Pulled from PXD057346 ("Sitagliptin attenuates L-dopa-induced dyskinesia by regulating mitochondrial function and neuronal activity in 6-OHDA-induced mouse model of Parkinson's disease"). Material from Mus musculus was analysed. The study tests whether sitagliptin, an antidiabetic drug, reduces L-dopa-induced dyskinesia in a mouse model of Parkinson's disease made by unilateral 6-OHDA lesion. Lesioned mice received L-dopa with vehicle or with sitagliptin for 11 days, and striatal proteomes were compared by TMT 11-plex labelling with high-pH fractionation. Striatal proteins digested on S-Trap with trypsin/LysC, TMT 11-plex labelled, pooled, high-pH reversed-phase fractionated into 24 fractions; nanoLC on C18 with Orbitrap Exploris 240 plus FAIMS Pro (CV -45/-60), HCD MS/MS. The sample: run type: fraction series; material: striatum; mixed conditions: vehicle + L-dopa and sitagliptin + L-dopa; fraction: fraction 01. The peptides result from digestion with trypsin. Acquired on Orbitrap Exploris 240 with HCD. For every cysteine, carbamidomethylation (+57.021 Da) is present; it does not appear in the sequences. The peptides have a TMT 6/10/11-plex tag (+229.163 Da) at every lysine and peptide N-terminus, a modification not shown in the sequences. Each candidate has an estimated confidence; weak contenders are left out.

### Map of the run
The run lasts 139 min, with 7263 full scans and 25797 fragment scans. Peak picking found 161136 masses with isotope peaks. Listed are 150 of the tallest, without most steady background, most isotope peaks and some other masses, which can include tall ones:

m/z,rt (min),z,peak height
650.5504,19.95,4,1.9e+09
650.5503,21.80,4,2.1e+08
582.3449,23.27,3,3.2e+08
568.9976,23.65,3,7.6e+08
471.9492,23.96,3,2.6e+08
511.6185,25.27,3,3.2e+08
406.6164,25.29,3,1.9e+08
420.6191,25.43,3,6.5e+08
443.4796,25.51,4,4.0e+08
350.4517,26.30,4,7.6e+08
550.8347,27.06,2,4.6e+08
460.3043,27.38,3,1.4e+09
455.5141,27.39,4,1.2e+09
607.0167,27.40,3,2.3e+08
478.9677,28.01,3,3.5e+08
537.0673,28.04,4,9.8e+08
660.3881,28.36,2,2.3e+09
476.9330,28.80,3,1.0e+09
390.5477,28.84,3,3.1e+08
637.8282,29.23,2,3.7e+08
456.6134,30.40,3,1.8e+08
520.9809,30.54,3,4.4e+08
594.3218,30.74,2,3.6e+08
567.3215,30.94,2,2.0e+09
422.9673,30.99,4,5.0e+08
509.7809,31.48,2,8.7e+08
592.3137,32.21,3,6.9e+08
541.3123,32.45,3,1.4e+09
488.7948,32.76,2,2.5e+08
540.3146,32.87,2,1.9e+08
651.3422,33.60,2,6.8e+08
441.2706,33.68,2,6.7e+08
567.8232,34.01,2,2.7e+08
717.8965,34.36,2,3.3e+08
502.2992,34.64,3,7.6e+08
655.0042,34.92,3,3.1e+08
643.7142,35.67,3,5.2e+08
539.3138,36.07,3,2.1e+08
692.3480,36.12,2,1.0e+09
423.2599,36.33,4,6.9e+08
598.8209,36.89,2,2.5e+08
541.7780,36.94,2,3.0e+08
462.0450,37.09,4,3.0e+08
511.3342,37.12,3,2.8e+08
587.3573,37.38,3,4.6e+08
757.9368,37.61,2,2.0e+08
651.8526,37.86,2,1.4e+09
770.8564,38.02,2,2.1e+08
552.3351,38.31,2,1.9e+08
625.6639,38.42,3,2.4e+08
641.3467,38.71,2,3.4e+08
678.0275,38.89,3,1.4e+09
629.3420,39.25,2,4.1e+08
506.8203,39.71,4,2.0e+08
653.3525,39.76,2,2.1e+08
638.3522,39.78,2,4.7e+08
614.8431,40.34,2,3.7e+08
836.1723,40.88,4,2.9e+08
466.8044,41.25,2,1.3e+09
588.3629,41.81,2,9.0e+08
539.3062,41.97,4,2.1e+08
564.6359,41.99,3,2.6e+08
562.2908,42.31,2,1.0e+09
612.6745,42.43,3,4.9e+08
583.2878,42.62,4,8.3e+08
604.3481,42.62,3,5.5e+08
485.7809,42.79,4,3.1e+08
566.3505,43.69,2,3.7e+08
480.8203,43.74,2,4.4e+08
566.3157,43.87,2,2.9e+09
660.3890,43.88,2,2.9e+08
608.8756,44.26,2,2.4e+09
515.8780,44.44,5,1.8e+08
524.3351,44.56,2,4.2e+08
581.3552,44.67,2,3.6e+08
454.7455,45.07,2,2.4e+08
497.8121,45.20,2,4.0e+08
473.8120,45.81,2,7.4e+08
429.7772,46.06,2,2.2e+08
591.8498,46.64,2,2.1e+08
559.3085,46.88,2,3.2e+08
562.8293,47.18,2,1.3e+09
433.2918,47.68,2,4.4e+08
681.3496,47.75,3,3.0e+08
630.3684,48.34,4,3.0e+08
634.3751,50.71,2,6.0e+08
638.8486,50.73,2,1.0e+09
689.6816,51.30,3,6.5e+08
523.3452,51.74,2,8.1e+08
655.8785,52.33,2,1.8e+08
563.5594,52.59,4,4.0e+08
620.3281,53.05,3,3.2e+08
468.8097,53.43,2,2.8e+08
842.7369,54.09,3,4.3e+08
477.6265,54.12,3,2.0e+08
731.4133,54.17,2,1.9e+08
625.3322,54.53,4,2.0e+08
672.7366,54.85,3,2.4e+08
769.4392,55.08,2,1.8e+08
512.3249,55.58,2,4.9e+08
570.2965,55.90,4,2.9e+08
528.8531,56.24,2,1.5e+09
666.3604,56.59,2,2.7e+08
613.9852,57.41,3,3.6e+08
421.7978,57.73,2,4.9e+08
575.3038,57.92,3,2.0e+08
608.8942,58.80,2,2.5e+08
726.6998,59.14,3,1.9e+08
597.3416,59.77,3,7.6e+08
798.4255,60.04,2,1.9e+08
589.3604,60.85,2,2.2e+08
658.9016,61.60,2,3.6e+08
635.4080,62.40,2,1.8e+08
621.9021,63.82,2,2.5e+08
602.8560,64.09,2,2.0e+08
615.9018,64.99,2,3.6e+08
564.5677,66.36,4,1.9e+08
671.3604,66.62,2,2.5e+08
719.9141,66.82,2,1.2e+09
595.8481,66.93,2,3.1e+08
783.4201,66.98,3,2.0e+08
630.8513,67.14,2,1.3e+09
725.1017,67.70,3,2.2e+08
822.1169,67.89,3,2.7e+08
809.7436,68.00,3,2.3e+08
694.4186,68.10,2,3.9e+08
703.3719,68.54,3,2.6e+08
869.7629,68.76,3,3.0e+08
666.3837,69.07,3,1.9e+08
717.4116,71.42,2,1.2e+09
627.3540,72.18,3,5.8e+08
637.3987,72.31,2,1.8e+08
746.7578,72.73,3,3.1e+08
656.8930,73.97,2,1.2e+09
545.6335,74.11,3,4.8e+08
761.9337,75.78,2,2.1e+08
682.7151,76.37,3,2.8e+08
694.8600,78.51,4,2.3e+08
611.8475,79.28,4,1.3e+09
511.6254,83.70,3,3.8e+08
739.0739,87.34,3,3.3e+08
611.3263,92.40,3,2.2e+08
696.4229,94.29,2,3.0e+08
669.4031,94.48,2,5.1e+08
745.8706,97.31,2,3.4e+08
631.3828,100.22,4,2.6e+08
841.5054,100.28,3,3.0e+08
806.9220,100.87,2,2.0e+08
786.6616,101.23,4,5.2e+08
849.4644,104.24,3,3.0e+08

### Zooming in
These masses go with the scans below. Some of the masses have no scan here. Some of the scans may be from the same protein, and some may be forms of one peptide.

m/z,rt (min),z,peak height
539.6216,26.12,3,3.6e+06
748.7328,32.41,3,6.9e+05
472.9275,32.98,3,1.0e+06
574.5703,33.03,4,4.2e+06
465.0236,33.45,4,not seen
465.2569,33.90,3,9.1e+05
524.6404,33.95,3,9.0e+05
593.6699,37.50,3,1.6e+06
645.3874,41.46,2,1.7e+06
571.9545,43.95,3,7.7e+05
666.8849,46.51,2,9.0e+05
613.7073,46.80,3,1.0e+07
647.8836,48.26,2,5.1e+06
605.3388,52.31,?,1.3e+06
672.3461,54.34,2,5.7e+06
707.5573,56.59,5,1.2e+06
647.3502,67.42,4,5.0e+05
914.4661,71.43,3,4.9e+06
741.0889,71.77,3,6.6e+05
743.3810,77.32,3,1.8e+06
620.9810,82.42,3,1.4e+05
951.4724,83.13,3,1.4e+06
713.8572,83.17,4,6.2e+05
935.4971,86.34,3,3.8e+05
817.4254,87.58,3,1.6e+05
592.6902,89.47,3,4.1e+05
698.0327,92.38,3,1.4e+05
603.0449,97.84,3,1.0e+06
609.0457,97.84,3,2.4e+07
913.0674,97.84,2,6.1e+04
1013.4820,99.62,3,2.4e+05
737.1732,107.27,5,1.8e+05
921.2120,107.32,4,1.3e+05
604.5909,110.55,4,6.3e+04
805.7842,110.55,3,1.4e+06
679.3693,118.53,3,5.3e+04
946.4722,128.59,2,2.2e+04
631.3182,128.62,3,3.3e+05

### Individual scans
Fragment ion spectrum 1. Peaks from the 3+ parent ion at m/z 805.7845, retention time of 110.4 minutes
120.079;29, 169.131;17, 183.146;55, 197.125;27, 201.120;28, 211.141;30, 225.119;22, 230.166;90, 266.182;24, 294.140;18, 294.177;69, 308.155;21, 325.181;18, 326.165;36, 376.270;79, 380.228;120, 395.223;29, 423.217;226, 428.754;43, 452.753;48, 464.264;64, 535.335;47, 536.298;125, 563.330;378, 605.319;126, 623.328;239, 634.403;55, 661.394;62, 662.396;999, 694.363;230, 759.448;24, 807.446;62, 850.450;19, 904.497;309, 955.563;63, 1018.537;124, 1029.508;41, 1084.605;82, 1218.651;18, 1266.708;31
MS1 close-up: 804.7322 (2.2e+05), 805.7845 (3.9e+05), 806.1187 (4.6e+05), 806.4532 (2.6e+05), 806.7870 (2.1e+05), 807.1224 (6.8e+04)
Likeliest peptide: SFVVPPVELSINPLASCK - 0.99
Source protein: Astrotactin-2 (Astn2, Q80Z10)
What each peak is: 120.079 (immonium F); 169.131 (internal VP-CO); 183.146 (internal PL-CO); 197.125 (internal VP); 201.120 (internal LS); 211.141 (internal PL); 230.166 (tag ion); 294.177 (internal VPP); 308.155 (internal PVE-H2O); 325.181 (internal INP); 326.165 (internal PVE); 376.270 (y(1)+); 395.223 (y(5)-H2O++); 423.217 (internal PPVE); 452.753 (y(6)++); 464.264 (b(2)+); 535.335 (a(3)+); 536.298 (y(2)+); 563.330 (b(3)+); 605.319 (y(3)-H2O+); 623.328 (y(3)+); 634.403 (a(4)+); 662.396 (b(4)+); 694.363 (y(4)+); 759.448 (b(5)+); 807.446 (y(5)+); 904.497 (y(6)+); 955.563 (b(7)+); 1018.537 (y(7)+); 1084.605 (b(8)+); 1218.651 (y(9)+); 1266.708 (b(10)-H2O+)

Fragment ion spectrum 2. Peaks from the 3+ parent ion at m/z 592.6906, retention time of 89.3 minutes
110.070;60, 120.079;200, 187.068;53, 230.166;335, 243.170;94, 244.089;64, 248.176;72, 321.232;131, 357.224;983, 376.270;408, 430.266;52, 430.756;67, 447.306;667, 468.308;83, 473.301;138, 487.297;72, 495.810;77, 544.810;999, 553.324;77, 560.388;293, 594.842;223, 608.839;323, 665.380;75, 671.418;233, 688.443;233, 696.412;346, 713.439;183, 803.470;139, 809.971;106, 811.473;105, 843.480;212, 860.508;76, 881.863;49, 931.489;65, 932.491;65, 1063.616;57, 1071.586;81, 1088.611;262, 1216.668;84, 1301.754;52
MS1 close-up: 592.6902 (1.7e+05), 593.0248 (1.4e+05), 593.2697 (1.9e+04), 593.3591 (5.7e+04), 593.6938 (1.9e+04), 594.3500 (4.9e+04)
Likeliest peptide: VRLDFLDQLAK - 0.99
Source protein: Lysine-specific demethylase 5A (Kdm5a, Q3UXZ9)
What each peak is: 120.079 (immonium F); 230.166 (tag ion); 243.170 (b(2)++); 244.089 (internal DQ); 357.224 (b(4)++); 376.270 (y(1)+); 430.756 (b(5)++); 447.306 (y(2)+); 468.308 (b(2)-NH3+); 487.297 (b(6)++); 544.810 (b(7)++); 560.388 (y(3)+); 608.839 (b(8)++); 665.380 (b(9)++); 671.418 (y(4)-NH3+); 688.443 (y(4)+); 696.412 (b(4)-NH3+); 713.439 (b(4)+); 803.470 (y(5)+); 843.480 (b(5)-NH3+); 860.508 (b(5)+); 1063.616 (y(7)+); 1071.586 (b(7)-NH3+); 1088.611 (b(7)+); 1216.668 (b(8)+)

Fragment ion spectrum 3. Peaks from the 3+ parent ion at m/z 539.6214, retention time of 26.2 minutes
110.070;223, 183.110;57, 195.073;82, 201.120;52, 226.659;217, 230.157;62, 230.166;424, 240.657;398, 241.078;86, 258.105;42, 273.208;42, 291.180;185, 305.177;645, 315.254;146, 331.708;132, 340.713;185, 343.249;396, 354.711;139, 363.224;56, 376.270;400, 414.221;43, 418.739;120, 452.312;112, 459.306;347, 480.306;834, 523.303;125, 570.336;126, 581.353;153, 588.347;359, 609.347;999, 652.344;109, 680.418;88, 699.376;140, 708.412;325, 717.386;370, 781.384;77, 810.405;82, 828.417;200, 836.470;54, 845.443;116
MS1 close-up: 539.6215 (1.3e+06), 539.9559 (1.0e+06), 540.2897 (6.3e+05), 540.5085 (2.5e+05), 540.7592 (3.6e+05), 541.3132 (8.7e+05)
Likeliest peptide: IHEVQEEM(ox)K - 0.99
Source protein: Ubiquitin conjugation factor E4 B (Ube4b, Q9ES00)
What each peak is: 110.070 (immonium H); 230.166 (tag ion); 240.657 (b(2)++); 258.105 (internal QE); 305.177 (b(3)++); 315.254 (a(1)+); 343.249 (b(1)+); 354.711 (b(4)++); 376.270 (y(1)+); 418.739 (b(5)++); 452.312 (a(2)+); 459.306 (y(2)-CH4SO+); 480.306 (b(2)+); 523.303 (y(2)+); 581.353 (a(3)+); 588.347 (y(3)-CH4SO+); 609.347 (b(3)+); 652.344 (y(3)+); 680.418 (a(4)+); 708.412 (b(4)+); 717.386 (y(4)-CH4SO+); 781.384 (y(4)+); 836.470 (b(5)+); 845.443 (y(5)-CH4SO+)

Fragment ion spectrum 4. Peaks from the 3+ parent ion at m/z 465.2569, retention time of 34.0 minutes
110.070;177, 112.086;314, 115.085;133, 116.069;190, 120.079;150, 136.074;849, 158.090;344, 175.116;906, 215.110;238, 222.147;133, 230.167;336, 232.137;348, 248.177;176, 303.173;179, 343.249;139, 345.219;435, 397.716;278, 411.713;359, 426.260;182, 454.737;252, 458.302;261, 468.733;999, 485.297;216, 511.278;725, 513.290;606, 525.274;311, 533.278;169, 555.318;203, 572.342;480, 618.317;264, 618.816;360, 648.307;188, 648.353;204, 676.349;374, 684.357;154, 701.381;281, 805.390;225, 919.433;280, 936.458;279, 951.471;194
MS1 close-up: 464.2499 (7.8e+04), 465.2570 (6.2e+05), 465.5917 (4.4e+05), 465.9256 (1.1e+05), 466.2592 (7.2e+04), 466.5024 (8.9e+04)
Likeliest peptide: GRSYENLLGR - 0.99
Source protein: Apical junction component 1 homolog (Ajm1, A2AJA9)
What each peak is: 112.086 (immonium R-NH3); 136.074 (immonium Y); 158.090 (y(1)-NH3+); 175.116 (y(1)+); 215.110 (y(2)-NH3+); 222.147 (b(2)++); 230.167 (tag ion); 232.137 (y(2)+); 345.219 (y(3)+); 411.713 (b(5)++); 426.260 (b(2)-NH3+); 458.302 (y(4)+); 468.733 (b(6)++); 513.290 (b(3)-NH3+); 525.274 (b(7)++); 555.318 (y(5)-NH3+); 572.342 (y(5)+); 676.349 (b(4)-NH3+); 684.357 (y(6)-NH3+); 701.381 (y(6)+); 805.390 (b(5)-NH3+); 919.433 (b(6)-NH3+); 936.458 (b(6)+); 951.471 (y(8)+)

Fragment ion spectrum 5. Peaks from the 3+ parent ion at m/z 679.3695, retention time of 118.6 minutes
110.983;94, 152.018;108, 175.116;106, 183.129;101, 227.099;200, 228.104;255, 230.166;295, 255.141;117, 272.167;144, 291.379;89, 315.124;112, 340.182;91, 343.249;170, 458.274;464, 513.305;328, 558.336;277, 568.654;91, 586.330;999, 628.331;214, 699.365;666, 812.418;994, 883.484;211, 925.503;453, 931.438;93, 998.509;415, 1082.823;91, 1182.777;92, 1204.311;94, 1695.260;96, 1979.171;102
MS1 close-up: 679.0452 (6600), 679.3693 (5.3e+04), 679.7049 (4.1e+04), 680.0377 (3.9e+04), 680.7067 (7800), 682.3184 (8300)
Likeliest peptide: LDGAPELLDALADQLPR - 0.99
Source protein: Fibrinogen C domain-containing protein 1 (Fibcd1, A2AV25)
What each peak is: 175.116 (y(1)+); 227.099 (internal PE); 230.166 (tag ion); 255.141 (y(2)-NH3+); 272.167 (y(2)+); 315.124 (internal ADQ); 340.182 (internal PEL); 343.249 (b(1)+); 458.274 (b(2)+); 513.305 (y(4)+); 558.336 (a(4)+); 586.330 (b(4)+); 628.331 (y(5)+); 699.365 (y(6)+); 812.418 (b(6)+); 883.484 (y(8)+); 925.503 (b(7)+); 998.509 (y(9)+)

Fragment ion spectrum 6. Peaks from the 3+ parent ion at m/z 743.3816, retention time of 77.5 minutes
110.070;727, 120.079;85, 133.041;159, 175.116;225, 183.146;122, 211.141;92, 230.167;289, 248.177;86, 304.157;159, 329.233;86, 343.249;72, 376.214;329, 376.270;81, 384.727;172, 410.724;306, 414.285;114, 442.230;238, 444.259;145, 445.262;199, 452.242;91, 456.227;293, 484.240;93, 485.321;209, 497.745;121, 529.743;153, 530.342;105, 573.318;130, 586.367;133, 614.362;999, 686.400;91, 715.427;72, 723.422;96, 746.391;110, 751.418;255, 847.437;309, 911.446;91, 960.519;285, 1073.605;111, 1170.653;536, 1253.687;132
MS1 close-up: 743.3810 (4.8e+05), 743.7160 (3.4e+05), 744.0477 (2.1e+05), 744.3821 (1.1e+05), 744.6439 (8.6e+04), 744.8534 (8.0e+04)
Likeliest peptide: IAAEHCM(ox)PLLTSLLEER - 0.99
Source protein: Exportin-4 (Xpo4, Q9ESJ0)
What each peak is: 110.070 (immonium H); 133.041 (immonium C(cam)); 175.116 (y(1)+); 183.146 (internal PL-CO); 211.141 (internal PL); 230.167 (tag ion); 304.157 (y(2)+); 343.249 (b(1)+); 376.214 (b(5)++); 414.285 (b(2)+); 456.227 (b(6)++); 485.321 (b(3)+); 529.743 (b(7)++); 586.367 (a(4)+); 614.362 (b(4)+); 723.422 (a(5)+); 746.391 (y(6)+); 751.418 (b(5)+); 847.437 (y(7)+); 911.446 (b(6)+); 960.519 (y(8)+); 1073.605 (y(9)+); 1170.653 (y(10)+); 1253.687 (y(11)-CH4SO+)

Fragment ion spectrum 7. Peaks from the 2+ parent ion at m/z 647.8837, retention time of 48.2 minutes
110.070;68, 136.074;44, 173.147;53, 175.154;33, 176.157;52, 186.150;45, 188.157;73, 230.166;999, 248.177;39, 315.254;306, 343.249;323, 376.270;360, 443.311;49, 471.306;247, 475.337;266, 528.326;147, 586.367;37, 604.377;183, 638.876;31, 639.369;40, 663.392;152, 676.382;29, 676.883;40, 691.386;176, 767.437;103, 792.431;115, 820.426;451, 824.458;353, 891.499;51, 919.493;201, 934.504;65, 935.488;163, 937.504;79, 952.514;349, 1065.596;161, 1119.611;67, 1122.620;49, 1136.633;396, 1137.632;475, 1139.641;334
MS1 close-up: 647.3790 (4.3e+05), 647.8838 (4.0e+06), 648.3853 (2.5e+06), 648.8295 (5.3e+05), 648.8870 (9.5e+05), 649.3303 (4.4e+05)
Likeliest peptide: IQGYEVK - 0.99
Source protein: Contactin-4 (Cntn4, Q69Z26)
What each peak is: 136.074 (immonium Y); 230.166 (tag ion); 315.254 (a(1)+); 343.249 (b(1)+); 376.270 (y(1)+); 443.311 (a(2)+); 471.306 (b(2)+); 475.337 (y(2)+); 528.326 (b(3)+); 586.367 (y(3)-H2O+); 604.377 (y(3)+); 638.876 (parent-H2O++); 639.369 (parent-NH3++); 663.392 (a(4)+); 691.386 (b(4)+); 767.437 (y(4)+); 792.431 (a(5)+); 820.426 (b(5)+); 824.458 (y(5)+); 891.499 (a(6)+); 919.493 (b(6)+); 934.504 (y(6)-H2O+); 935.488 (y(6)-NH3+); 952.514 (y(6)+)

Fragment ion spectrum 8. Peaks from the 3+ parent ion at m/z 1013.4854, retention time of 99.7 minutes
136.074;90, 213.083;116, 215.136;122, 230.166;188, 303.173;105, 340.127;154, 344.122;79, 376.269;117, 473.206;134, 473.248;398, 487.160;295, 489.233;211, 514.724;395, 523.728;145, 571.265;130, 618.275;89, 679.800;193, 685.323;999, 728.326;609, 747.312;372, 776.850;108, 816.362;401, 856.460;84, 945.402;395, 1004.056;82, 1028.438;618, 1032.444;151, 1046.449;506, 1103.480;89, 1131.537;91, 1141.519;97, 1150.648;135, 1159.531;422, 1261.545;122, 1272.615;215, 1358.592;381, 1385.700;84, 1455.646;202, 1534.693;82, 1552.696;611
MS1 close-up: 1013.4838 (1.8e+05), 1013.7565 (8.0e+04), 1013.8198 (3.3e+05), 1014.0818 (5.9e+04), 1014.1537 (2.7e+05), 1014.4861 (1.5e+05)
Likeliest peptide: GGEPDMETLILTPPPGTAGLDEEGEAGR - 0.99
Source protein: Apical junction component 1 homolog (Ajm1, A2AJA9)
What each peak is: 213.083 (internal PD); 215.136 (internal TL); 230.166 (tag ion); 303.173 (y(3)+); 344.122 (internal PDM); 473.248 (b(3)+); 489.233 (y(5)+); 618.275 (y(6)+); 679.800 (y(14)++); 685.323 (b(5)+); 728.326 (y(15)++); 747.312 (y(7)+); 776.850 (y(16)++); 816.362 (b(6)+); 945.402 (b(7)+); 1028.438 (b(8)-H2O+); 1032.444 (y(10)+); 1046.449 (b(8)+); 1103.480 (y(11)+); 1131.537 (a(9)+); 1141.519 (b(9)-H2O+); 1159.531 (b(9)+); 1261.545 (y(13)+); 1272.615 (b(10)+); 1358.592 (y(14)+); 1385.700 (b(11)+); 1455.646 (y(15)+); 1534.693 (y(16)-H2O+); 1552.696 (y(16)+)

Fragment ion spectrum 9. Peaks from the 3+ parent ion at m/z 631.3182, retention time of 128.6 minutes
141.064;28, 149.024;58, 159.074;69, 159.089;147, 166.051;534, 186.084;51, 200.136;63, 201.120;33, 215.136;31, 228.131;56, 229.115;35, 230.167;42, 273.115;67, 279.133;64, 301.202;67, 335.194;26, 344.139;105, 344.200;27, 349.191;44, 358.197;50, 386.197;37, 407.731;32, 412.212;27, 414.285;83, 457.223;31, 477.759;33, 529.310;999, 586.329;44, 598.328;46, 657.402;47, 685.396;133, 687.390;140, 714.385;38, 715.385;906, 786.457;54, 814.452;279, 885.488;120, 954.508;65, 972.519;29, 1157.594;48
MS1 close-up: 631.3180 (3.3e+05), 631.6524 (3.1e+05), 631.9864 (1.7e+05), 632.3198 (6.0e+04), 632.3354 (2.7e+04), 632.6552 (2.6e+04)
Likeliest peptide: ALDWVASANLLDDIM(ox) - 0.99
Source protein: Apical junction component 1 homolog (Ajm1, A2AJA9)
What each peak is: 141.064 (internal AS-H2O); 159.074 (internal AS); 159.089 (immonium W); 166.051 (y(1)+); 186.084 (internal AN); 200.136 (internal NL-CO); 201.120 (internal LD-CO); 215.136 (y(2)-CH4SO+); 228.131 (internal NL); 229.115 (internal LD); 230.167 (tag ion); 273.115 (internal SAN); 279.133 (y(2)+); 301.202 (b(1)+); 344.139 (internal LDD); 386.197 (internal SANL); 414.285 (b(2)+); 457.223 (internal LLDD); 529.310 (b(3)+); 687.390 (a(4)+); 715.385 (b(4)+); 786.457 (a(5)+); 814.452 (b(5)+); 885.488 (b(6)+); 954.508 (b(7)-H2O+); 972.519 (b(7)+); 1157.594 (b(9)+)

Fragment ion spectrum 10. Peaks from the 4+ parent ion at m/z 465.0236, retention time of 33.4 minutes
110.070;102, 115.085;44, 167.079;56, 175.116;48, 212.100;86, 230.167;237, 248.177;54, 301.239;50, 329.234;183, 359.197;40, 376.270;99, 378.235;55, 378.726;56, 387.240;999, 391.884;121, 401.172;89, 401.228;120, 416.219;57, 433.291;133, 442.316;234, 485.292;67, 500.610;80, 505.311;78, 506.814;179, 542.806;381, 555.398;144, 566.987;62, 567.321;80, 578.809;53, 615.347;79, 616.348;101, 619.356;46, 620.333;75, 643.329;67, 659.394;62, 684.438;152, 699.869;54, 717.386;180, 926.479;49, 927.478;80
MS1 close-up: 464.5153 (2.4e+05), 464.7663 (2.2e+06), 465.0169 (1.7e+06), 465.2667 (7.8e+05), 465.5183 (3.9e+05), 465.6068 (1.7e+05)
Likeliest peptide: VILEERDPSRGK - 0.99
Source protein: Regulator of G-protein signaling 12 (Rgs12, Q8CGE9)
What each peak is: 230.167 (tag ion); 301.239 (a(1)+); 329.234 (b(1)+); 376.270 (y(1)+); 378.235 (y(5)-H2O++); 378.726 (y(5)-NH3++); 387.240 (y(5)++); 391.884 (y(8)+++); 401.172 (internal ERD); 433.291 (y(2)+); 442.316 (b(2)+); 485.292 (b(6)++); 542.806 (b(7)++); 555.398 (b(3)+); 578.809 (y(8)-NH3++); 643.329 (y(9)-NH3++); 659.394 (y(4)-NH3+); 684.438 (b(4)+); 699.869 (y(10)-NH3++)

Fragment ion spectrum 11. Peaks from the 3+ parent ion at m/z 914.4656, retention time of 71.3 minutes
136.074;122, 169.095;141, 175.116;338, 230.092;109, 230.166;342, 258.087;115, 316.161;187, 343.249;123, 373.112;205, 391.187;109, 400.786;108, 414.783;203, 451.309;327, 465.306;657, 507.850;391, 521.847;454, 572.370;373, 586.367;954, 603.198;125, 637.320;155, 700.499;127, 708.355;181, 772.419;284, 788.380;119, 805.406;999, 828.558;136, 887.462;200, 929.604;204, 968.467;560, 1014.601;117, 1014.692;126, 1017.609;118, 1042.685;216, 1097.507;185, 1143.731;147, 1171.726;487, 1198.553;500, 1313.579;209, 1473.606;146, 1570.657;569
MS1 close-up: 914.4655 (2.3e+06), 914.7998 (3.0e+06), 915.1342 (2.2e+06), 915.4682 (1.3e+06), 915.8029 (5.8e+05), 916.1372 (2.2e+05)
Likeliest peptide: LKQTLEPCDTEYPAFVSER - 0.99
Source protein: Voltage-dependent calcium channel subunit alpha-2/delta-3 (Cacna2d3, Q9Z1L5)
What each peak is: 136.074 (immonium Y); 169.095 (internal PA); 175.116 (y(1)+); 230.092 (internal PC-CO); 230.166 (tag ion); 258.087 (internal PC); 316.161 (internal PAF); 343.249 (b(1)+); 373.112 (internal PCD); 391.187 (y(3)+); 414.783 (b(3)++); 465.306 (b(4)++); 521.847 (b(5)++); 586.367 (b(6)++); 603.198 (internal PCDTE); 637.320 (y(5)+); 700.499 (b(2)+); 708.355 (y(6)+); 772.419 (b(9)++); 788.380 (y(7)-NH3+); 805.406 (y(7)+); 828.558 (b(3)+); 887.462 (b(11)++); 929.604 (b(4)+); 968.467 (y(8)+); 1014.692 (a(5)+); 1042.685 (b(5)+); 1097.507 (y(9)+); 1143.731 (a(6)+); 1171.726 (b(6)+); 1198.553 (y(10)+); 1313.579 (y(11)+); 1473.606 (y(12)+); 1570.657 (y(13)+)

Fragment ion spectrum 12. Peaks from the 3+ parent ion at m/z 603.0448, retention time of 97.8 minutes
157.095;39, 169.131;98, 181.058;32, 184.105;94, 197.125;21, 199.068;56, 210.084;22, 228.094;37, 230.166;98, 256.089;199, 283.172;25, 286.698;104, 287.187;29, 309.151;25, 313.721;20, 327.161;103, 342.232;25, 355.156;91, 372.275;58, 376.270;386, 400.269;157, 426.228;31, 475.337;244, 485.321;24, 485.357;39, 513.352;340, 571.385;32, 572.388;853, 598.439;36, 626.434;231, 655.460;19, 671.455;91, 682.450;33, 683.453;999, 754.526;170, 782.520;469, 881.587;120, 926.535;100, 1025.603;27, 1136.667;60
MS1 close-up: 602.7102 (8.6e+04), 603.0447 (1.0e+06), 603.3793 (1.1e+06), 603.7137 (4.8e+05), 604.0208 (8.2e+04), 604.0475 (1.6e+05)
Likeliest peptide: GILLGVVGT(-h2o)DVPVK - 0.60 or GILLGVVGTD(-h2o)VPVK - 0.30
The fragments leave the site open.
Source protein: Voltage-dependent calcium channel subunit alpha-2/delta-3 (Cacna2d3, Q9Z1L5)
What each peak is (best match): 157.095 (internal GV); 169.131 (internal VP-CO); 181.058 (internal T(-h2o)D-H2O); 197.125 (internal VP); 199.068 (internal T(-h2o)D); 230.166 (tag ion); 256.089 (internal GT(-h2o)D); 286.698 (y(3)++); 287.187 (b(1)+); 355.156 (internal VGT(-h2o)D); 372.275 (a(2)+); 376.270 (y(1)+); 400.269 (b(2)+); 475.337 (y(2)+); 485.357 (a(3)+); 513.352 (b(3)+); 572.388 (y(3)+); 598.439 (a(4)+); 626.434 (b(4)+); 655.460 (a(5)+); 671.455 (y(4)+); 683.453 (b(5)+); 754.526 (a(6)+); 782.520 (b(6)+); 881.587 (b(7)+); 926.535 (y(7)+); 1025.603 (y(8)+); 1136.667 (b(10)+)

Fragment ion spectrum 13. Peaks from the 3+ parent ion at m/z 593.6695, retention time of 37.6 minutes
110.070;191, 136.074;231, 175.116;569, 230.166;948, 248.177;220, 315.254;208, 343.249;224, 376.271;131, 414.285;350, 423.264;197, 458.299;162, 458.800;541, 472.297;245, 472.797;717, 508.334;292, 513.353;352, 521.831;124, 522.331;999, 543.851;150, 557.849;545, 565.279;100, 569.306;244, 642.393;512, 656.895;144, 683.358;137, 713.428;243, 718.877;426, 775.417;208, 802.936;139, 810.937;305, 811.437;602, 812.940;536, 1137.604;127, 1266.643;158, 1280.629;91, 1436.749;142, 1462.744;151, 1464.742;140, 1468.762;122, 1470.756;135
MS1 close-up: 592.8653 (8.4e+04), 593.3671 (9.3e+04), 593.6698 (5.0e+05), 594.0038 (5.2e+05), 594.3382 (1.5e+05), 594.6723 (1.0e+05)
Likeliest peptide: IAVEAQNKYER - 0.99
Source protein: Nucleoprotein TPR (Tpr, F6ZDS4)
What each peak is: 136.074 (immonium Y); 175.116 (y(1)+); 230.166 (tag ion); 315.254 (a(1)+); 343.249 (b(1)+); 414.285 (b(2)+); 513.353 (b(3)+); 569.306 (y(7)++); 642.393 (b(4)+); 656.895 (b(8)++); 683.358 (y(9)++); 713.428 (b(5)+); 718.877 (y(10)++); 1137.604 (y(7)+); 1266.643 (y(8)+); 1436.749 (y(10)+)

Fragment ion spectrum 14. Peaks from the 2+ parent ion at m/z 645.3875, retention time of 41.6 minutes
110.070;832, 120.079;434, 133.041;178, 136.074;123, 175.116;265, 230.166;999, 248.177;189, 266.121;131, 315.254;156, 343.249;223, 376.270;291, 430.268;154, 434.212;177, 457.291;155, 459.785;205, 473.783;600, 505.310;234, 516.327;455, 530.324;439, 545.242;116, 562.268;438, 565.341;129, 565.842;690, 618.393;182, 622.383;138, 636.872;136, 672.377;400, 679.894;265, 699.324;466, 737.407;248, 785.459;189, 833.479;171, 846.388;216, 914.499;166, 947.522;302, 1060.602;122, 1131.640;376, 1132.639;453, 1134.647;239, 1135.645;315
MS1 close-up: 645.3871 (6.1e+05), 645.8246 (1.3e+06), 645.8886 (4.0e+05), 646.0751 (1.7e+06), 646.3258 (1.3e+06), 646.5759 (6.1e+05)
Likeliest peptide: LNSQIEK - 0.99
Source protein: Nucleoprotein TPR (Tpr, F6ZDS4)
What each peak is: 230.166 (tag ion); 315.254 (a(1)+); 343.249 (b(1)+); 376.270 (y(1)+); 457.291 (b(2)+); 505.310 (y(2)+); 516.327 (a(3)+); 618.393 (y(3)+); 636.872 (parent-NH3++); 672.377 (b(4)+); 785.459 (b(5)+); 833.479 (y(5)+); 914.499 (b(6)+); 947.522 (y(6)+)
Likely also present: SGKQSIAIDDCTFHQCVR, charge 4, m/z 645.82; its peaks: 175.116 (y(1)+); 434.212 (y(3)+); 562.268 (y(4)+); 699.324 (y(5)+); 846.388 (y(6)+)

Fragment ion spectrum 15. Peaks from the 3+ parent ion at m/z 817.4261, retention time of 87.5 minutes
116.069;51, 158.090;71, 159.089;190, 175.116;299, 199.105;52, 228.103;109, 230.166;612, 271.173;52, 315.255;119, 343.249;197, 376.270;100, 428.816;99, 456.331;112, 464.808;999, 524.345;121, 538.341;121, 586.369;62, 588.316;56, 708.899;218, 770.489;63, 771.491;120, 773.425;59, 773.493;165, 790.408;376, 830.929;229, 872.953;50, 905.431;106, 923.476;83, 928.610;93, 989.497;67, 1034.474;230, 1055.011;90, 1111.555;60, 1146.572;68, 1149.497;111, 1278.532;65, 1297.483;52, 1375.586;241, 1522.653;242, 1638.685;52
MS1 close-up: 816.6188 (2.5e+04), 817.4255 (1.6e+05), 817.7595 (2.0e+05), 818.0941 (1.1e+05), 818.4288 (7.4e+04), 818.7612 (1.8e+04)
Likeliest peptide: ILKDFPEDEDTTNWLR - 0.99
Source protein: Neutrophil cytosol factor 4 (Ncf4, P97369)
What each peak is: 158.090 (y(1)-NH3+); 159.089 (immonium W); 175.116 (y(1)+); 230.166 (tag ion); 271.173 (y(2)-NH3+); 315.255 (a(1)+); 343.249 (b(1)+); 456.331 (b(2)+); 464.808 (b(4)++); 538.341 (b(5)++); 586.369 (internal LKD); 588.316 (y(4)+); 708.899 (b(8)++); 773.425 (b(9)++); 790.408 (y(6)+); 830.929 (b(10)++); 905.431 (y(7)+); 928.610 (b(4)+); 1034.474 (y(8)+); 1149.497 (y(9)+); 1278.532 (y(10)+); 1375.586 (y(11)+); 1522.653 (y(12)+)

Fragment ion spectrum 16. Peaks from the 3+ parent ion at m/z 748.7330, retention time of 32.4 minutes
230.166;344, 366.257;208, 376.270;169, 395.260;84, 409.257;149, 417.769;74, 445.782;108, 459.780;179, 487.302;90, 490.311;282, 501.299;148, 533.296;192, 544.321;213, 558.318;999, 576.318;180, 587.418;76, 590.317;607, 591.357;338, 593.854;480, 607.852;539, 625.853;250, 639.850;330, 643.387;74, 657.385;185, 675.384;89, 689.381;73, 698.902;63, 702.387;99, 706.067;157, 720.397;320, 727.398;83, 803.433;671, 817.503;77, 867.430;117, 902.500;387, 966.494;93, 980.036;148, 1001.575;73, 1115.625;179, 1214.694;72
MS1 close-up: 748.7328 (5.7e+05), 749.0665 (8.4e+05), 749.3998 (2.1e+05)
Likeliest peptide: KTETM(ox)NVVM(ox)ETNK - 0.99
Source protein: Nucleoprotein TPR (Tpr, F6ZDS4)
What each peak is: 230.166 (tag ion); 376.270 (y(1)+); 409.257 (b(3)++); 459.780 (b(4)++); 490.311 (y(2)+); 533.296 (b(5)++); 587.418 (b(1)+); 590.317 (b(6)++); 591.357 (y(3)+); 639.850 (b(7)++); 689.381 (b(8)++); 702.387 (y(4)-H2O+); 720.397 (y(4)+); 727.398 (parent-CH4SO+++); 803.433 (y(5)-CH4SO+); 817.503 (b(3)+); 867.430 (y(5)+); 902.500 (y(6)-CH4SO+); 966.494 (y(6)+); 1115.625 (b(6)-CH4SO+); 1214.694 (b(7)-CH4SO+)

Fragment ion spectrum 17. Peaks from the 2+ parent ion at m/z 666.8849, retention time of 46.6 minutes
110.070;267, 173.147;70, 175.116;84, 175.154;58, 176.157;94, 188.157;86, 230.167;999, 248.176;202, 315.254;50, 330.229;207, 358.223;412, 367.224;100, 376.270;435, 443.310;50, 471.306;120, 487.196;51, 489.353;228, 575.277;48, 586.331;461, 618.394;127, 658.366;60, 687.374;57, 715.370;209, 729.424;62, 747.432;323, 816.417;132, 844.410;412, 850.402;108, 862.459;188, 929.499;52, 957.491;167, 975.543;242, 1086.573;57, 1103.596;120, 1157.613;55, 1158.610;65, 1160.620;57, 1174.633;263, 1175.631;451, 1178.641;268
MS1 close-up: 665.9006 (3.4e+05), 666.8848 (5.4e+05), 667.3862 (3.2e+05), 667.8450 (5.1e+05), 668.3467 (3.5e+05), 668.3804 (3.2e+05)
Likeliest peptide: QLDEEIK - 0.50 or QLDEELK - 0.50
The I/L forms fit the peaks equally well.
Source protein: Myelin transcription factor 1-like protein (Myt1l, P97500) (or a close relative)
What each peak is (best match): 230.167 (tag ion); 330.229 (a(1)+); 358.223 (b(1)+); 376.270 (y(1)+); 443.310 (a(2)+); 471.306 (b(2)+); 487.196 (internal LDEE); 489.353 (y(2)+); 586.331 (b(3)+); 618.394 (y(3)+); 658.366 (parent-NH3++); 687.374 (a(4)+); 715.370 (b(4)+); 729.424 (y(4)-H2O+); 747.432 (y(4)+); 816.417 (a(5)+); 844.410 (b(5)+); 862.459 (y(5)+); 929.499 (a(6)+); 957.491 (b(6)+); 975.543 (y(6)+)

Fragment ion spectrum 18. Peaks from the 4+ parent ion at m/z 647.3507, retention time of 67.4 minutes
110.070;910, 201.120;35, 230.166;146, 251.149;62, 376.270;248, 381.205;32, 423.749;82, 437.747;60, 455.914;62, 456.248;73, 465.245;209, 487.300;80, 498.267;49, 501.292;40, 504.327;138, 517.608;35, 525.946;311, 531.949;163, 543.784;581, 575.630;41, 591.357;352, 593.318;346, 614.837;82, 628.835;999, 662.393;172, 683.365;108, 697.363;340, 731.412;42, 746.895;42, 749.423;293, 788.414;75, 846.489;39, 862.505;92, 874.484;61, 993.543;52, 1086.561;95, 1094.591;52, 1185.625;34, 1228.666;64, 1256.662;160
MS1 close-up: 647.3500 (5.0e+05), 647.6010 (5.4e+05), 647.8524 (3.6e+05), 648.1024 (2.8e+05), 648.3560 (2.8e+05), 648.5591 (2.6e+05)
Likeliest peptide: RDYPLPDVAHVTMLSASQK - 0.99
Source protein: Cytochrome c oxidase subunit 4 isoform 1, mitochondrial (Cox4i1, P19783)
What each peak is: 110.070 (immonium H); 201.120 (internal VT); 230.166 (tag ion); 251.149 (b(2)++); 376.270 (y(1)+); 381.205 (b(4)++); 437.747 (b(5)++); 465.245 (b(10)+++); 487.300 (y(2)-NH3+); 498.267 (b(11)+++); 501.292 (b(2)+); 504.327 (y(2)+); 531.949 (b(12)+++); 543.784 (b(7)++); 575.630 (b(13)+++); 591.357 (y(3)+); 593.318 (b(8)++); 628.835 (b(9)++); 662.393 (y(4)+); 697.363 (b(10)++); 731.412 (y(5)-H2O+); 746.895 (b(11)++); 749.423 (y(5)+); 788.414 (b(12)-H2O++); 846.489 (a(5)+); 862.505 (y(6)+); 874.484 (b(5)+); 993.543 (y(7)+); 1086.561 (b(7)+); 1094.591 (y(8)+); 1185.625 (b(8)+); 1228.666 (a(9)+); 1256.662 (b(9)+)

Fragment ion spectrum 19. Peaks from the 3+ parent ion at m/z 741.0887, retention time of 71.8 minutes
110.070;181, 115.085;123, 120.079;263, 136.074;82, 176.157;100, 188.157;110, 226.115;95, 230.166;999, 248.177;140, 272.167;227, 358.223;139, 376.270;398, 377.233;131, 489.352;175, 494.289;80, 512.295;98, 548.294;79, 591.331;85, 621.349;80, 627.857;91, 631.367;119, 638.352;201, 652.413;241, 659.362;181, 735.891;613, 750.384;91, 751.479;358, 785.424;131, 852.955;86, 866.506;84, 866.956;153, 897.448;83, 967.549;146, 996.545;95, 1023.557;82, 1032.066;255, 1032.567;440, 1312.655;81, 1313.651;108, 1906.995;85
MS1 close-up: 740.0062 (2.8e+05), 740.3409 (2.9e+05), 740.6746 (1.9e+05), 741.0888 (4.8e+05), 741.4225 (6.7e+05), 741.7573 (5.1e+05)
Likeliest peptide: FGNTTFKTDVYLK - 0.99
Source protein: C2 domain-containing protein 5 (C2cd5, Q7TPS5)
What each peak is: 120.079 (immonium F); 136.074 (immonium Y); 230.166 (tag ion); 376.270 (y(1)+); 377.233 (b(1)+); 489.352 (y(2)+); 548.294 (b(3)+); 627.857 (b(7)++); 652.413 (y(3)+); 735.891 (b(9)++); 750.384 (b(5)+); 751.479 (y(4)+); 785.424 (b(10)++); 866.506 (y(5)+); 866.956 (b(11)++); 897.448 (b(6)+); 967.549 (y(6)+)

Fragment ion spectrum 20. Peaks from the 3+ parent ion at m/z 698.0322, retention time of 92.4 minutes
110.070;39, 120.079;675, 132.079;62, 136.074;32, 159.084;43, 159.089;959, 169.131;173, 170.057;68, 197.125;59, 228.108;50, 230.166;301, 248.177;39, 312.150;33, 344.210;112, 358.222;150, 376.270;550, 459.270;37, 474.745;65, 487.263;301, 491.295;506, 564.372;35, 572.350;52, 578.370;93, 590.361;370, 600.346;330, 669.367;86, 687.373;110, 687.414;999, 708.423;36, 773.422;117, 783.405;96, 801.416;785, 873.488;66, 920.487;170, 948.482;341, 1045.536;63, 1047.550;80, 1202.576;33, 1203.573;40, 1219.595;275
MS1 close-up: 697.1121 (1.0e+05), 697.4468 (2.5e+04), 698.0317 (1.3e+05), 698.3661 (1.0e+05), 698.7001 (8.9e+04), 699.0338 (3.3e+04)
Likeliest peptide: QELSNFVGDWPVDK - 0.99
Source protein: NEDD4-binding protein 2-like 2 (N4bp2, F8VQG7)
What each peak is: 120.079 (immonium F); 159.089 (immonium W); 169.131 (internal PV-CO); 197.125 (internal PV); 230.166 (tag ion); 312.150 (internal PVD); 344.210 (y(4)++); 358.222 (b(1)+); 376.270 (y(1)+); 459.270 (a(2)+); 487.263 (b(2)+); 491.295 (y(2)+); 572.350 (a(3)+); 590.361 (y(3)+); 600.346 (b(3)+); 669.367 (b(4)-H2O+); 687.373 (b(4)+); 687.414 (y(4)+); 773.422 (a(5)+); 783.405 (b(5)-H2O+); 801.416 (b(5)+); 873.488 (y(5)+); 920.487 (a(6)+); 948.482 (b(6)+); 1045.536 (y(7)+); 1047.550 (b(7)+); 1202.576 (b(9)-NH3+); 1203.573 (b(9)-NH3+ isotope); 1219.595 (b(9)+)

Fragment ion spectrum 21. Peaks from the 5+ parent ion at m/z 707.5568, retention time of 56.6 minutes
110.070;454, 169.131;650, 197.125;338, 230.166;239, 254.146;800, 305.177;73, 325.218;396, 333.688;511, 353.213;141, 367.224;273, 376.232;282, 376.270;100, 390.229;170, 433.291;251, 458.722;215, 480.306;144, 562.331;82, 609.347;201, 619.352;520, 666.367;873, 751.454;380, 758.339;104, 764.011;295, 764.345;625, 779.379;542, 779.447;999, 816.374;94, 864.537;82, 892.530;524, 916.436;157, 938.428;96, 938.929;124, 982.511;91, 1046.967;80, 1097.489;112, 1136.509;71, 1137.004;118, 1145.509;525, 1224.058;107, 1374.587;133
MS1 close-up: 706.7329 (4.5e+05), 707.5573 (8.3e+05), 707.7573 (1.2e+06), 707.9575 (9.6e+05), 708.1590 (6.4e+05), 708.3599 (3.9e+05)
Likeliest peptide: HLEGLLPVGVPTTDTQRTEDTQHCGEGK - 0.99
Source protein: Sodium-coupled neutral amino acid transporter 3 (Slc38a3, Q9DCP2)
What each peak is: 110.070 (immonium H); 169.131 (internal PV-CO); 197.125 (internal PV); 230.166 (tag ion); 254.146 (internal PVG); 305.177 (b(3)++); 333.688 (b(4)++); 353.213 (internal PVGV); 367.224 (b(1)+); 376.270 (y(1)+); 390.229 (b(5)++); 433.291 (y(2)+); 458.722 (y(6)++); 480.306 (b(2)+); 562.331 (y(3)+); 609.347 (b(3)+); 619.352 (y(4)+); 666.367 (b(4)+); 751.454 (a(5)+); 764.011 (y(18)+++); 764.345 (y(18)+++ isotope); 779.379 (y(5)+); 779.447 (b(5)+); 864.537 (a(6)+); 892.530 (b(6)+); 916.436 (y(6)+); 938.428 (y(14)++); 938.929 (y(14)++ isotope); 1136.509 (y(18)-H2O++); 1137.004 (y(18)-NH3++); 1145.509 (y(18)++)

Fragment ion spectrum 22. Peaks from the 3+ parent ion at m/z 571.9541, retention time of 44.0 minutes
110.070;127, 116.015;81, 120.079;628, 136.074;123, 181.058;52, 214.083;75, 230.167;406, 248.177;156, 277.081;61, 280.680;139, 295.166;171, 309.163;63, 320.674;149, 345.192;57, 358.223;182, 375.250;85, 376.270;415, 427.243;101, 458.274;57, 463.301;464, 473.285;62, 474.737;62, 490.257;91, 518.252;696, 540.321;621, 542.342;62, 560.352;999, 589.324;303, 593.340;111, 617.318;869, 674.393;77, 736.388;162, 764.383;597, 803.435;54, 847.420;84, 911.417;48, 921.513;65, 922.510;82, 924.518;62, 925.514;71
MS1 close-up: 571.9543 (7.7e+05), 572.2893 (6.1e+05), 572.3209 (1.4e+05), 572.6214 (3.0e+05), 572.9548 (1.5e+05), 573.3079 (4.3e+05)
Likeliest peptide: QCVFM(ox)ENPSK - 0.99
Source protein: C2 domain-containing protein 5 (C2cd5, Q7TPS5)
What each peak is: 120.079 (immonium F); 230.167 (tag ion); 277.081 (internal M(ox)E); 280.680 (y(3)++); 358.223 (b(1)+); 376.270 (y(1)+); 463.301 (y(2)+); 490.257 (a(2)+); 518.252 (b(2)+); 542.342 (y(3)-H2O+); 560.352 (y(3)+); 589.324 (a(3)+); 617.318 (b(3)+); 674.393 (y(4)+); 736.388 (a(4)+); 764.383 (b(4)+); 803.435 (y(5)+); 847.420 (b(5)-CH4SO+); 911.417 (b(5)+)

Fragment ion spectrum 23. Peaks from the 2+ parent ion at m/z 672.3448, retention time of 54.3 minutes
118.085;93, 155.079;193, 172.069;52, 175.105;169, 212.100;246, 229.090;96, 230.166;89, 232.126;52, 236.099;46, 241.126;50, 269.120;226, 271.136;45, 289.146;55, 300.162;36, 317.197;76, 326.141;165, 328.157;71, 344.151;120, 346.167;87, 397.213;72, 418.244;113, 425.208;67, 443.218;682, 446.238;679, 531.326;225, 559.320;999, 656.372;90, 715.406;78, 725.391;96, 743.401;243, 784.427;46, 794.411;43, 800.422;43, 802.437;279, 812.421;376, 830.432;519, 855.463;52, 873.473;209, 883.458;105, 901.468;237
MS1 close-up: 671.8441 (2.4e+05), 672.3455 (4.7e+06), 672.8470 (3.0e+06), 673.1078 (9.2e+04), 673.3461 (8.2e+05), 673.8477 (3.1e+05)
Likeliest peptide: SELPSSAPGGGGV - 0.99
Source protein: FXYD domain-containing ion transport regulator 7 (Fxyd7, P59648)
What each peak is: 118.085 (y(1)+); 155.079 (internal PG); 172.069 (internal GGG); 175.105 (y(2)+); 212.100 (internal PGG); 229.090 (internal GGGG); 230.166 (tag ion); 232.126 (y(3)+); 269.120 (internal PGGG); 271.136 (y(4)-H2O+); 289.146 (y(4)+); 317.197 (b(1)+); 326.141 (internal PGGGG); 346.167 (y(5)+); 418.244 (a(2)+); 443.218 (y(6)+); 446.238 (b(2)+); 531.326 (a(3)+); 559.320 (b(3)+); 656.372 (b(4)+); 715.406 (a(5)+); 725.391 (b(5)-H2O+); 743.401 (b(5)+); 802.437 (a(6)+); 812.421 (b(6)-H2O+); 830.432 (b(6)+); 873.473 (a(7)+); 883.458 (b(7)-H2O+); 901.468 (b(7)+)

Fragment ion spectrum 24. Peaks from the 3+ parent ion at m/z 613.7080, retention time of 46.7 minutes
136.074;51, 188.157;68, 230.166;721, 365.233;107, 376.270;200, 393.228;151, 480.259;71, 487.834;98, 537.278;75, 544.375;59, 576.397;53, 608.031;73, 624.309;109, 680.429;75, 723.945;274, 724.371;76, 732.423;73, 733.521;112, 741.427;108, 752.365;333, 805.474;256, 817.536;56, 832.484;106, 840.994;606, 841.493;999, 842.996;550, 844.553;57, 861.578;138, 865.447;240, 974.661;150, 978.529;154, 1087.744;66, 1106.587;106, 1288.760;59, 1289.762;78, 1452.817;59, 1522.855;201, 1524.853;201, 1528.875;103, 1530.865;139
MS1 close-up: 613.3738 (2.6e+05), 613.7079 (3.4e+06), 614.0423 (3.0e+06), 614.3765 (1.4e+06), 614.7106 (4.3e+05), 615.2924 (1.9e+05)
Likeliest peptide: YSGSQLLQKK - 0.99
Source protein: Voltage-dependent calcium channel subunit alpha-2/delta-3 (Cacna2d3, Q9Z1L5)
What each peak is: 136.074 (immonium Y); 230.166 (tag ion); 365.233 (a(1)+); 376.270 (y(1)+); 393.228 (b(1)+); 480.259 (b(2)+); 487.834 (y(4)++); 537.278 (b(3)+); 544.375 (y(5)++); 608.031 (parent-NH3+++); 624.309 (b(4)+); 680.429 (y(8)++); 723.945 (y(9)++); 724.371 (a(5)+); 732.423 (b(9)++); 733.521 (y(2)+); 752.365 (b(5)+); 844.553 (y(3)-NH3+); 861.578 (y(3)+); 865.447 (b(6)+); 974.661 (y(4)+); 978.529 (b(7)+); 1087.744 (y(5)+); 1106.587 (b(8)+)

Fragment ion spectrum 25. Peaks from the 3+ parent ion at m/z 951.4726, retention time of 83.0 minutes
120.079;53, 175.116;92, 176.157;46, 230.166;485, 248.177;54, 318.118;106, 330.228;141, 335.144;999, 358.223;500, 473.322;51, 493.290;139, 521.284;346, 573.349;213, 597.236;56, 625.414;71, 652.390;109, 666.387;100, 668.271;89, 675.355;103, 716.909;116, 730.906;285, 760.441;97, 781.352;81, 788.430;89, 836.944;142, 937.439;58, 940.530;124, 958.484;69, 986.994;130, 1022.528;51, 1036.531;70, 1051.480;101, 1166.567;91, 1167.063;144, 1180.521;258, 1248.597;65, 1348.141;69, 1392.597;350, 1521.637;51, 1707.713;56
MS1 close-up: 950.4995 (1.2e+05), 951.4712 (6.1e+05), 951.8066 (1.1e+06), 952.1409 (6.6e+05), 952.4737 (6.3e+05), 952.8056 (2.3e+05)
Likeliest peptide: QYPGIKWEPDENGVIAFDCR - 0.99
Source protein: Voltage-dependent calcium channel subunit alpha-2/delta-3 (Cacna2d3, Q9Z1L5)
What each peak is: 120.079 (immonium F); 175.116 (y(1)+); 230.166 (tag ion); 318.118 (y(2)-NH3+); 330.228 (a(1)+); 335.144 (y(2)+); 358.223 (b(1)+); 493.290 (a(2)+); 521.284 (b(2)+); 573.349 (b(6)++); 597.236 (y(4)+); 625.414 (internal PGIK); 666.387 (b(7)++); 668.271 (y(5)+); 675.355 (b(4)+); 730.906 (b(8)++); 760.441 (a(5)+); 781.352 (y(6)+); 788.430 (b(5)+); 836.944 (b(10)++); 937.439 (y(8)+); 940.530 (internal PGIKWE); 958.484 (b(12)++); 986.994 (b(13)++); 1036.531 (b(14)++); 1051.480 (y(9)+); 1166.567 (y(18)++); 1167.063 (y(18)++ isotope); 1180.521 (y(10)+); 1392.597 (y(12)+); 1521.637 (y(13)+); 1707.713 (y(14)+)

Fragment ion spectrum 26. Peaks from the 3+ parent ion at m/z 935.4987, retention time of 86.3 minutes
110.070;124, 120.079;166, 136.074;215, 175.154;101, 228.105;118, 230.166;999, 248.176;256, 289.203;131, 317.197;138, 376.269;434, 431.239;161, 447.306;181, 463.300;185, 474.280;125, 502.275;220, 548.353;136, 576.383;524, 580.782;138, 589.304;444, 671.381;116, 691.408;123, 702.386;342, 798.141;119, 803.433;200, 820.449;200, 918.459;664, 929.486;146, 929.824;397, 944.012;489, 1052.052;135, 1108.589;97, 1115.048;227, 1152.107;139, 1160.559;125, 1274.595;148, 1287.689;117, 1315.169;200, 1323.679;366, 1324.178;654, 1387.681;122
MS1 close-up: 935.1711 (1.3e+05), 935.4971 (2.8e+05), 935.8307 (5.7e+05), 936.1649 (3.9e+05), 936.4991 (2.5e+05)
Likeliest peptide: SNASLTN(deam)NQNLIQSLREDLSK - 0.99
Source protein: Nucleoprotein TPR (Tpr, F6ZDS4)
What each peak is: 230.166 (tag ion); 289.203 (a(1)+); 317.197 (b(1)+); 376.269 (y(1)+); 431.239 (b(2)+); 463.300 (y(2)+); 474.280 (a(3)+); 502.275 (b(3)+); 576.383 (y(3)+); 589.304 (b(4)+); 691.408 (y(4)+); 702.386 (b(5)+); 803.433 (b(6)+); 820.449 (y(5)+); 918.459 (b(7)+); 929.486 (parent-H2O+++); 929.824 (parent-NH3+++); 944.012 (y(14)++); 1052.052 (y(16)++); 1108.589 (y(17)++); 1115.048 (b(18)++); 1152.107 (y(18)++); 1160.559 (b(9)+); 1274.595 (b(10)+); 1287.689 (y(9)-NH3+); 1387.681 (b(11)+)

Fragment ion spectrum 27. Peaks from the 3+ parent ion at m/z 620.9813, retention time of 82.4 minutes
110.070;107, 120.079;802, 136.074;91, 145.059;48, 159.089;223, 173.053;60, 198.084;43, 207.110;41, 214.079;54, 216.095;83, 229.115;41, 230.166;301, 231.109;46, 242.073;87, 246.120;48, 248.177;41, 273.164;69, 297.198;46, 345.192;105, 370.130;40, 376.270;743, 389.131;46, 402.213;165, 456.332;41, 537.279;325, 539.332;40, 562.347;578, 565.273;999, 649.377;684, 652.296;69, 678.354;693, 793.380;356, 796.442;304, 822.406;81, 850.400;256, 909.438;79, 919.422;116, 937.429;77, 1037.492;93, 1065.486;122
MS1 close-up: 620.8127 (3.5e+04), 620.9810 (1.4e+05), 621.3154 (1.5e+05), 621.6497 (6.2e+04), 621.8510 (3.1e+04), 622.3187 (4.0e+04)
Likeliest peptide: DGYLN(deam)GSQFSWK - 0.99
Source protein: Myelin transcription factor 1-like protein (Myt1l, P97500)
What each peak is: 120.079 (immonium F); 136.074 (immonium Y); 145.059 (internal GS); 159.089 (immonium W); 173.053 (internal N(deam)G); 198.084 (internal SQ-H2O); 216.095 (internal SQ); 229.115 (internal LN(deam)); 230.166 (tag ion); 273.164 (y(2)-NH3++); 345.192 (b(1)+); 376.270 (y(1)+); 402.213 (b(2)+); 537.279 (a(3)+); 562.347 (y(2)+); 565.273 (b(3)+); 649.377 (y(3)+); 678.354 (b(4)+); 793.380 (b(5)+); 796.442 (y(4)+); 822.406 (a(6)+); 850.400 (b(6)+); 909.438 (a(7)+); 919.422 (b(7)-H2O+); 937.429 (b(7)+); 1037.492 (a(8)+); 1065.486 (b(8)+)

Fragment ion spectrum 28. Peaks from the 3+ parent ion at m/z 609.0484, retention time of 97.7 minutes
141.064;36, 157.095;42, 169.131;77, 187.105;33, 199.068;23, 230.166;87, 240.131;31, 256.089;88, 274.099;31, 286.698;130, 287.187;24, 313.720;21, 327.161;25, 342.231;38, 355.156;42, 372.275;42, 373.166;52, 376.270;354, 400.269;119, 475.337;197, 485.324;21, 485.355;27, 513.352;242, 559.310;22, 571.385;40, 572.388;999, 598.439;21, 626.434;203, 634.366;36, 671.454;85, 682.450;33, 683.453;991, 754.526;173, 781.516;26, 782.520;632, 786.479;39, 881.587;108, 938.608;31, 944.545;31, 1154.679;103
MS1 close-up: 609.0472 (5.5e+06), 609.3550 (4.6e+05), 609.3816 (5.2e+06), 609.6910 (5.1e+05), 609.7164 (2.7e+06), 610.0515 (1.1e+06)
Likeliest peptide: GILLGVVGTDVPVK - 0.99
Source protein: Voltage-dependent calcium channel subunit alpha-2/delta-3 (Cacna2d3, Q9Z1L5)
What each peak is: 157.095 (internal GV); 230.166 (tag ion); 256.089 (internal GTD-H2O); 274.099 (internal GTD); 286.698 (y(3)++); 287.187 (b(1)+); 372.275 (a(2)+); 373.166 (internal VGTD); 376.270 (y(1)+); 400.269 (b(2)+); 475.337 (y(2)+); 485.355 (a(3)+); 513.352 (b(3)+); 572.388 (y(3)+); 598.439 (a(4)+); 626.434 (b(4)+); 671.454 (y(4)+); 683.453 (b(5)+); 754.526 (a(6)+); 782.520 (b(6)+); 786.479 (y(5)+); 881.587 (b(7)+); 938.608 (b(8)+); 944.545 (y(7)+); 1154.679 (b(10)+)

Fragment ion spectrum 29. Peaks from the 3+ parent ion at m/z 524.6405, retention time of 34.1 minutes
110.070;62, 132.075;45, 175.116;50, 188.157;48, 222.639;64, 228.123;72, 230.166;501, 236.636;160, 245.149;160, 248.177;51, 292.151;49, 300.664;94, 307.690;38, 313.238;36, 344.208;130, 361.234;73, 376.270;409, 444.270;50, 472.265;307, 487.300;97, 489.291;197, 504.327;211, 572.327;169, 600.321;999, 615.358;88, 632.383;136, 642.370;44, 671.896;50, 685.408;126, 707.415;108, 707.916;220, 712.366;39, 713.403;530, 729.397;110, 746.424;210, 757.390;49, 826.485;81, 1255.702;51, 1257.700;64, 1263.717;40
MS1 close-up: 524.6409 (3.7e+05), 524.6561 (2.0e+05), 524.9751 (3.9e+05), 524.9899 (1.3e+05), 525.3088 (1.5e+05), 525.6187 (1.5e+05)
Likeliest peptide: NQQLINQQK - 0.99
Source protein: Nucleoprotein TPR (Tpr, F6ZDS4)
What each peak is: 230.166 (tag ion); 344.208 (b(1)+); 376.270 (y(1)+); 444.270 (a(2)+); 472.265 (b(2)+); 487.300 (y(2)-NH3+); 504.327 (y(2)+); 572.327 (a(3)+); 600.321 (b(3)+); 615.358 (y(3)-NH3+); 632.383 (y(3)+); 685.408 (a(4)+); 713.403 (b(4)+); 729.397 (y(4)-NH3+); 746.424 (y(4)+); 826.485 (b(5)+)

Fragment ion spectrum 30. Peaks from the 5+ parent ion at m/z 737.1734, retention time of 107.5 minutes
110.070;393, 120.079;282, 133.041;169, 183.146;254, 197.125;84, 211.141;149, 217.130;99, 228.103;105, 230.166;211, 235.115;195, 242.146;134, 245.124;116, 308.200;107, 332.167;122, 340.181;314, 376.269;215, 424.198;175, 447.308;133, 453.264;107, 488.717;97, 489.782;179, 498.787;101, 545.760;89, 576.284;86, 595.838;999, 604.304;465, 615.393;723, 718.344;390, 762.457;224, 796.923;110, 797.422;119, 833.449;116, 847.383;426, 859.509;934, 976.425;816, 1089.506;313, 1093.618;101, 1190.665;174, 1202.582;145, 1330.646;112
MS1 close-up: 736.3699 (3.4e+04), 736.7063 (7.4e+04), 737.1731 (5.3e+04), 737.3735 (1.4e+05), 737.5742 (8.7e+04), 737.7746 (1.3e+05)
Likeliest peptide: ASTDNEELLQFPLELCSDSLPPHPFPAAK - 0.99
Source protein: C2 domain-containing protein 5 (C2cd5, Q7TPS5)
What each peak is: 110.070 (immonium H); 120.079 (immonium F); 133.041 (immonium C(cam)); 183.146 (internal PL-CO); 211.141 (internal PL); 217.130 (internal FP-CO); 230.166 (tag ion); 235.115 (internal PH); 242.146 (internal LQ); 245.124 (internal FP); 308.200 (y(4)++); 332.167 (internal PPH); 340.181 (internal PLE); 376.269 (y(1)+); 447.308 (y(2)+); 453.264 (internal PLEL); 498.787 (y(7)++); 576.284 (internal PPHPF); 595.838 (y(9)++); 604.304 (b(4)+); 615.393 (y(4)+); 718.344 (b(5)+); 762.457 (y(5)+); 796.923 (y(13)++); 797.422 (y(13)++ isotope); 847.383 (b(6)+); 859.509 (y(6)+); 976.425 (b(7)+); 1089.506 (b(8)+); 1093.618 (y(8)+); 1190.665 (y(9)+); 1202.582 (b(9)+); 1330.646 (b(10)+)

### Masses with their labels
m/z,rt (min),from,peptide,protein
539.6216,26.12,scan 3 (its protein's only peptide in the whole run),IHEVQEEM(ox)K,Ube4b (rests on one peptide)
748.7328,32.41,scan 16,KTETM(ox)NVVM(ox)ETNK,Tpr
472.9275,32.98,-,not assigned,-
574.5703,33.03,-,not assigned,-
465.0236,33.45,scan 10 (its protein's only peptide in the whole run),VILEERDPSRGK,Rgs12 (rests on one peptide)
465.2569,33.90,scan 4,GRSYENLLGR,Ajm1
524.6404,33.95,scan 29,NQQLINQQK,Tpr
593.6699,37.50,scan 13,IAVEAQNKYER,Tpr
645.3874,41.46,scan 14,LNSQIEK,Tpr
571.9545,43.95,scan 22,QCVFM(ox)ENPSK,C2cd5
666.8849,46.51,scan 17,QLDEEIK (I or L uncertain),Myt1l (or a close relative)
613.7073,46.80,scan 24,YSGSQLLQKK,Cacna2d3
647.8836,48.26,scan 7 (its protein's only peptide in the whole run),IQGYEVK,Cntn4 (rests on one peptide)
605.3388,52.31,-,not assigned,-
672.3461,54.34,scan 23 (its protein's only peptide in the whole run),SELPSSAPGGGGV,Fxyd7 (rests on one peptide)
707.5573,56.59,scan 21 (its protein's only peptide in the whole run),HLEGLLPVGVPTTDTQRTEDTQHCGEGK,Slc38a3 (rests on one peptide)
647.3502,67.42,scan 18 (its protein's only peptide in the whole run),RDYPLPDVAHVTMLSASQK,Cox4i1 (rests on one peptide)
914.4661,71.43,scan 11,LKQTLEPCDTEYPAFVSER,Cacna2d3
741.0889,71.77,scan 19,FGNTTFKTDVYLK,C2cd5
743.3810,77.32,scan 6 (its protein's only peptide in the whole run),IAAEHCM(ox)PLLTSLLEER,Xpo4 (rests on one peptide)
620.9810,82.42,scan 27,DGYLN(deam)GSQFSWK,Myt1l
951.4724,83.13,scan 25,QYPGIKWEPDENGVIAFDCR,Cacna2d3
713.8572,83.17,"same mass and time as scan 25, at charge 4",QYPGIKWEPDENGVIAFDCR,Cacna2d3
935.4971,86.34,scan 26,SNASLTN(deam)NQNLIQSLREDLSK,Tpr
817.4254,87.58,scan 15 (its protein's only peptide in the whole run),ILKDFPEDEDTTNWLR,Ncf4 (rests on one peptide)
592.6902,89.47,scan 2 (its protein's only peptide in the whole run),VRLDFLDQLAK,Kdm5a (rests on one peptide)
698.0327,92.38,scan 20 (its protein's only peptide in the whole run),QELSNFVGDWPVDK,N4bp2 (rests on one peptide)
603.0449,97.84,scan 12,GILLGVVGT(-h2o)DVPVK (site uncertain),Cacna2d3
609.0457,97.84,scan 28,GILLGVVGTDVPVK,Cacna2d3
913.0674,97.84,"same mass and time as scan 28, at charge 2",GILLGVVGTDVPVK,Cacna2d3
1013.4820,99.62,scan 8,GGEPDMETLILTPPPGTAGLDEEGEAGR,Ajm1
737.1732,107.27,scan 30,ASTDNEELLQFPLELCSDSLPPHPFPAAK,C2cd5
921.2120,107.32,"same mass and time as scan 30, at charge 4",ASTDNEELLQFPLELCSDSLPPHPFPAAK,C2cd5
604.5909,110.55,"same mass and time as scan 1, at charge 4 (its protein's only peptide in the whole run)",SFVVPPVELSINPLASCK,Astn2 (rests on one peptide)
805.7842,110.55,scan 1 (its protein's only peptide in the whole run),SFVVPPVELSINPLASCK,Astn2 (rests on one peptide)
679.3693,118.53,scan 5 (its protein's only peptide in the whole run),LDGAPELLDALADQLPR,Fibcd1 (rests on one peptide)
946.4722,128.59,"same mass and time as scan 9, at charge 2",ALDWVASANLLDDIM(ox),Ajm1
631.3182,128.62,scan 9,ALDWVASANLLDDIM(ox),Ajm1

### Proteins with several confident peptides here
- Scans 4, 8 and 9: 3 peptides of Apical junction component 1 homolog (Ajm1, A2AJA9). These scans cover residues 466-475, 863-890 and 960-974 of its 974 residues.
- Scans 11, 12, 24, 25 and 28: 4 peptides of Voltage-dependent calcium channel subunit alpha-2/delta-3 (Cacna2d3, Q9Z1L5). These scans cover residues 60-69, 223-242, 494-507 and 962-980 of its 1091 residues.
- Scans 13, 14, 16, 26 and 29: 5 peptides of Nucleoprotein TPR (Tpr, F6ZDS4). These scans cover residues 911-917, 1148-1158, 1339-1351, 1413-1421 and 1459-1479 of its 2431 residues.
- Scans 17 and 27: 2 peptides of Myelin transcription factor 1-like protein (Myt1l, P97500). These scans cover residues 988-999 and 1068-1074 of its 1187 residues. 1 of the peptides could also come from a close relative.
- Scans 19, 22 and 30: 3 peptides of C2 domain-containing protein 5 (C2cd5, Q7TPS5). These scans cover residues 33-45, 816-844 and 963-972 of its 1016 residues.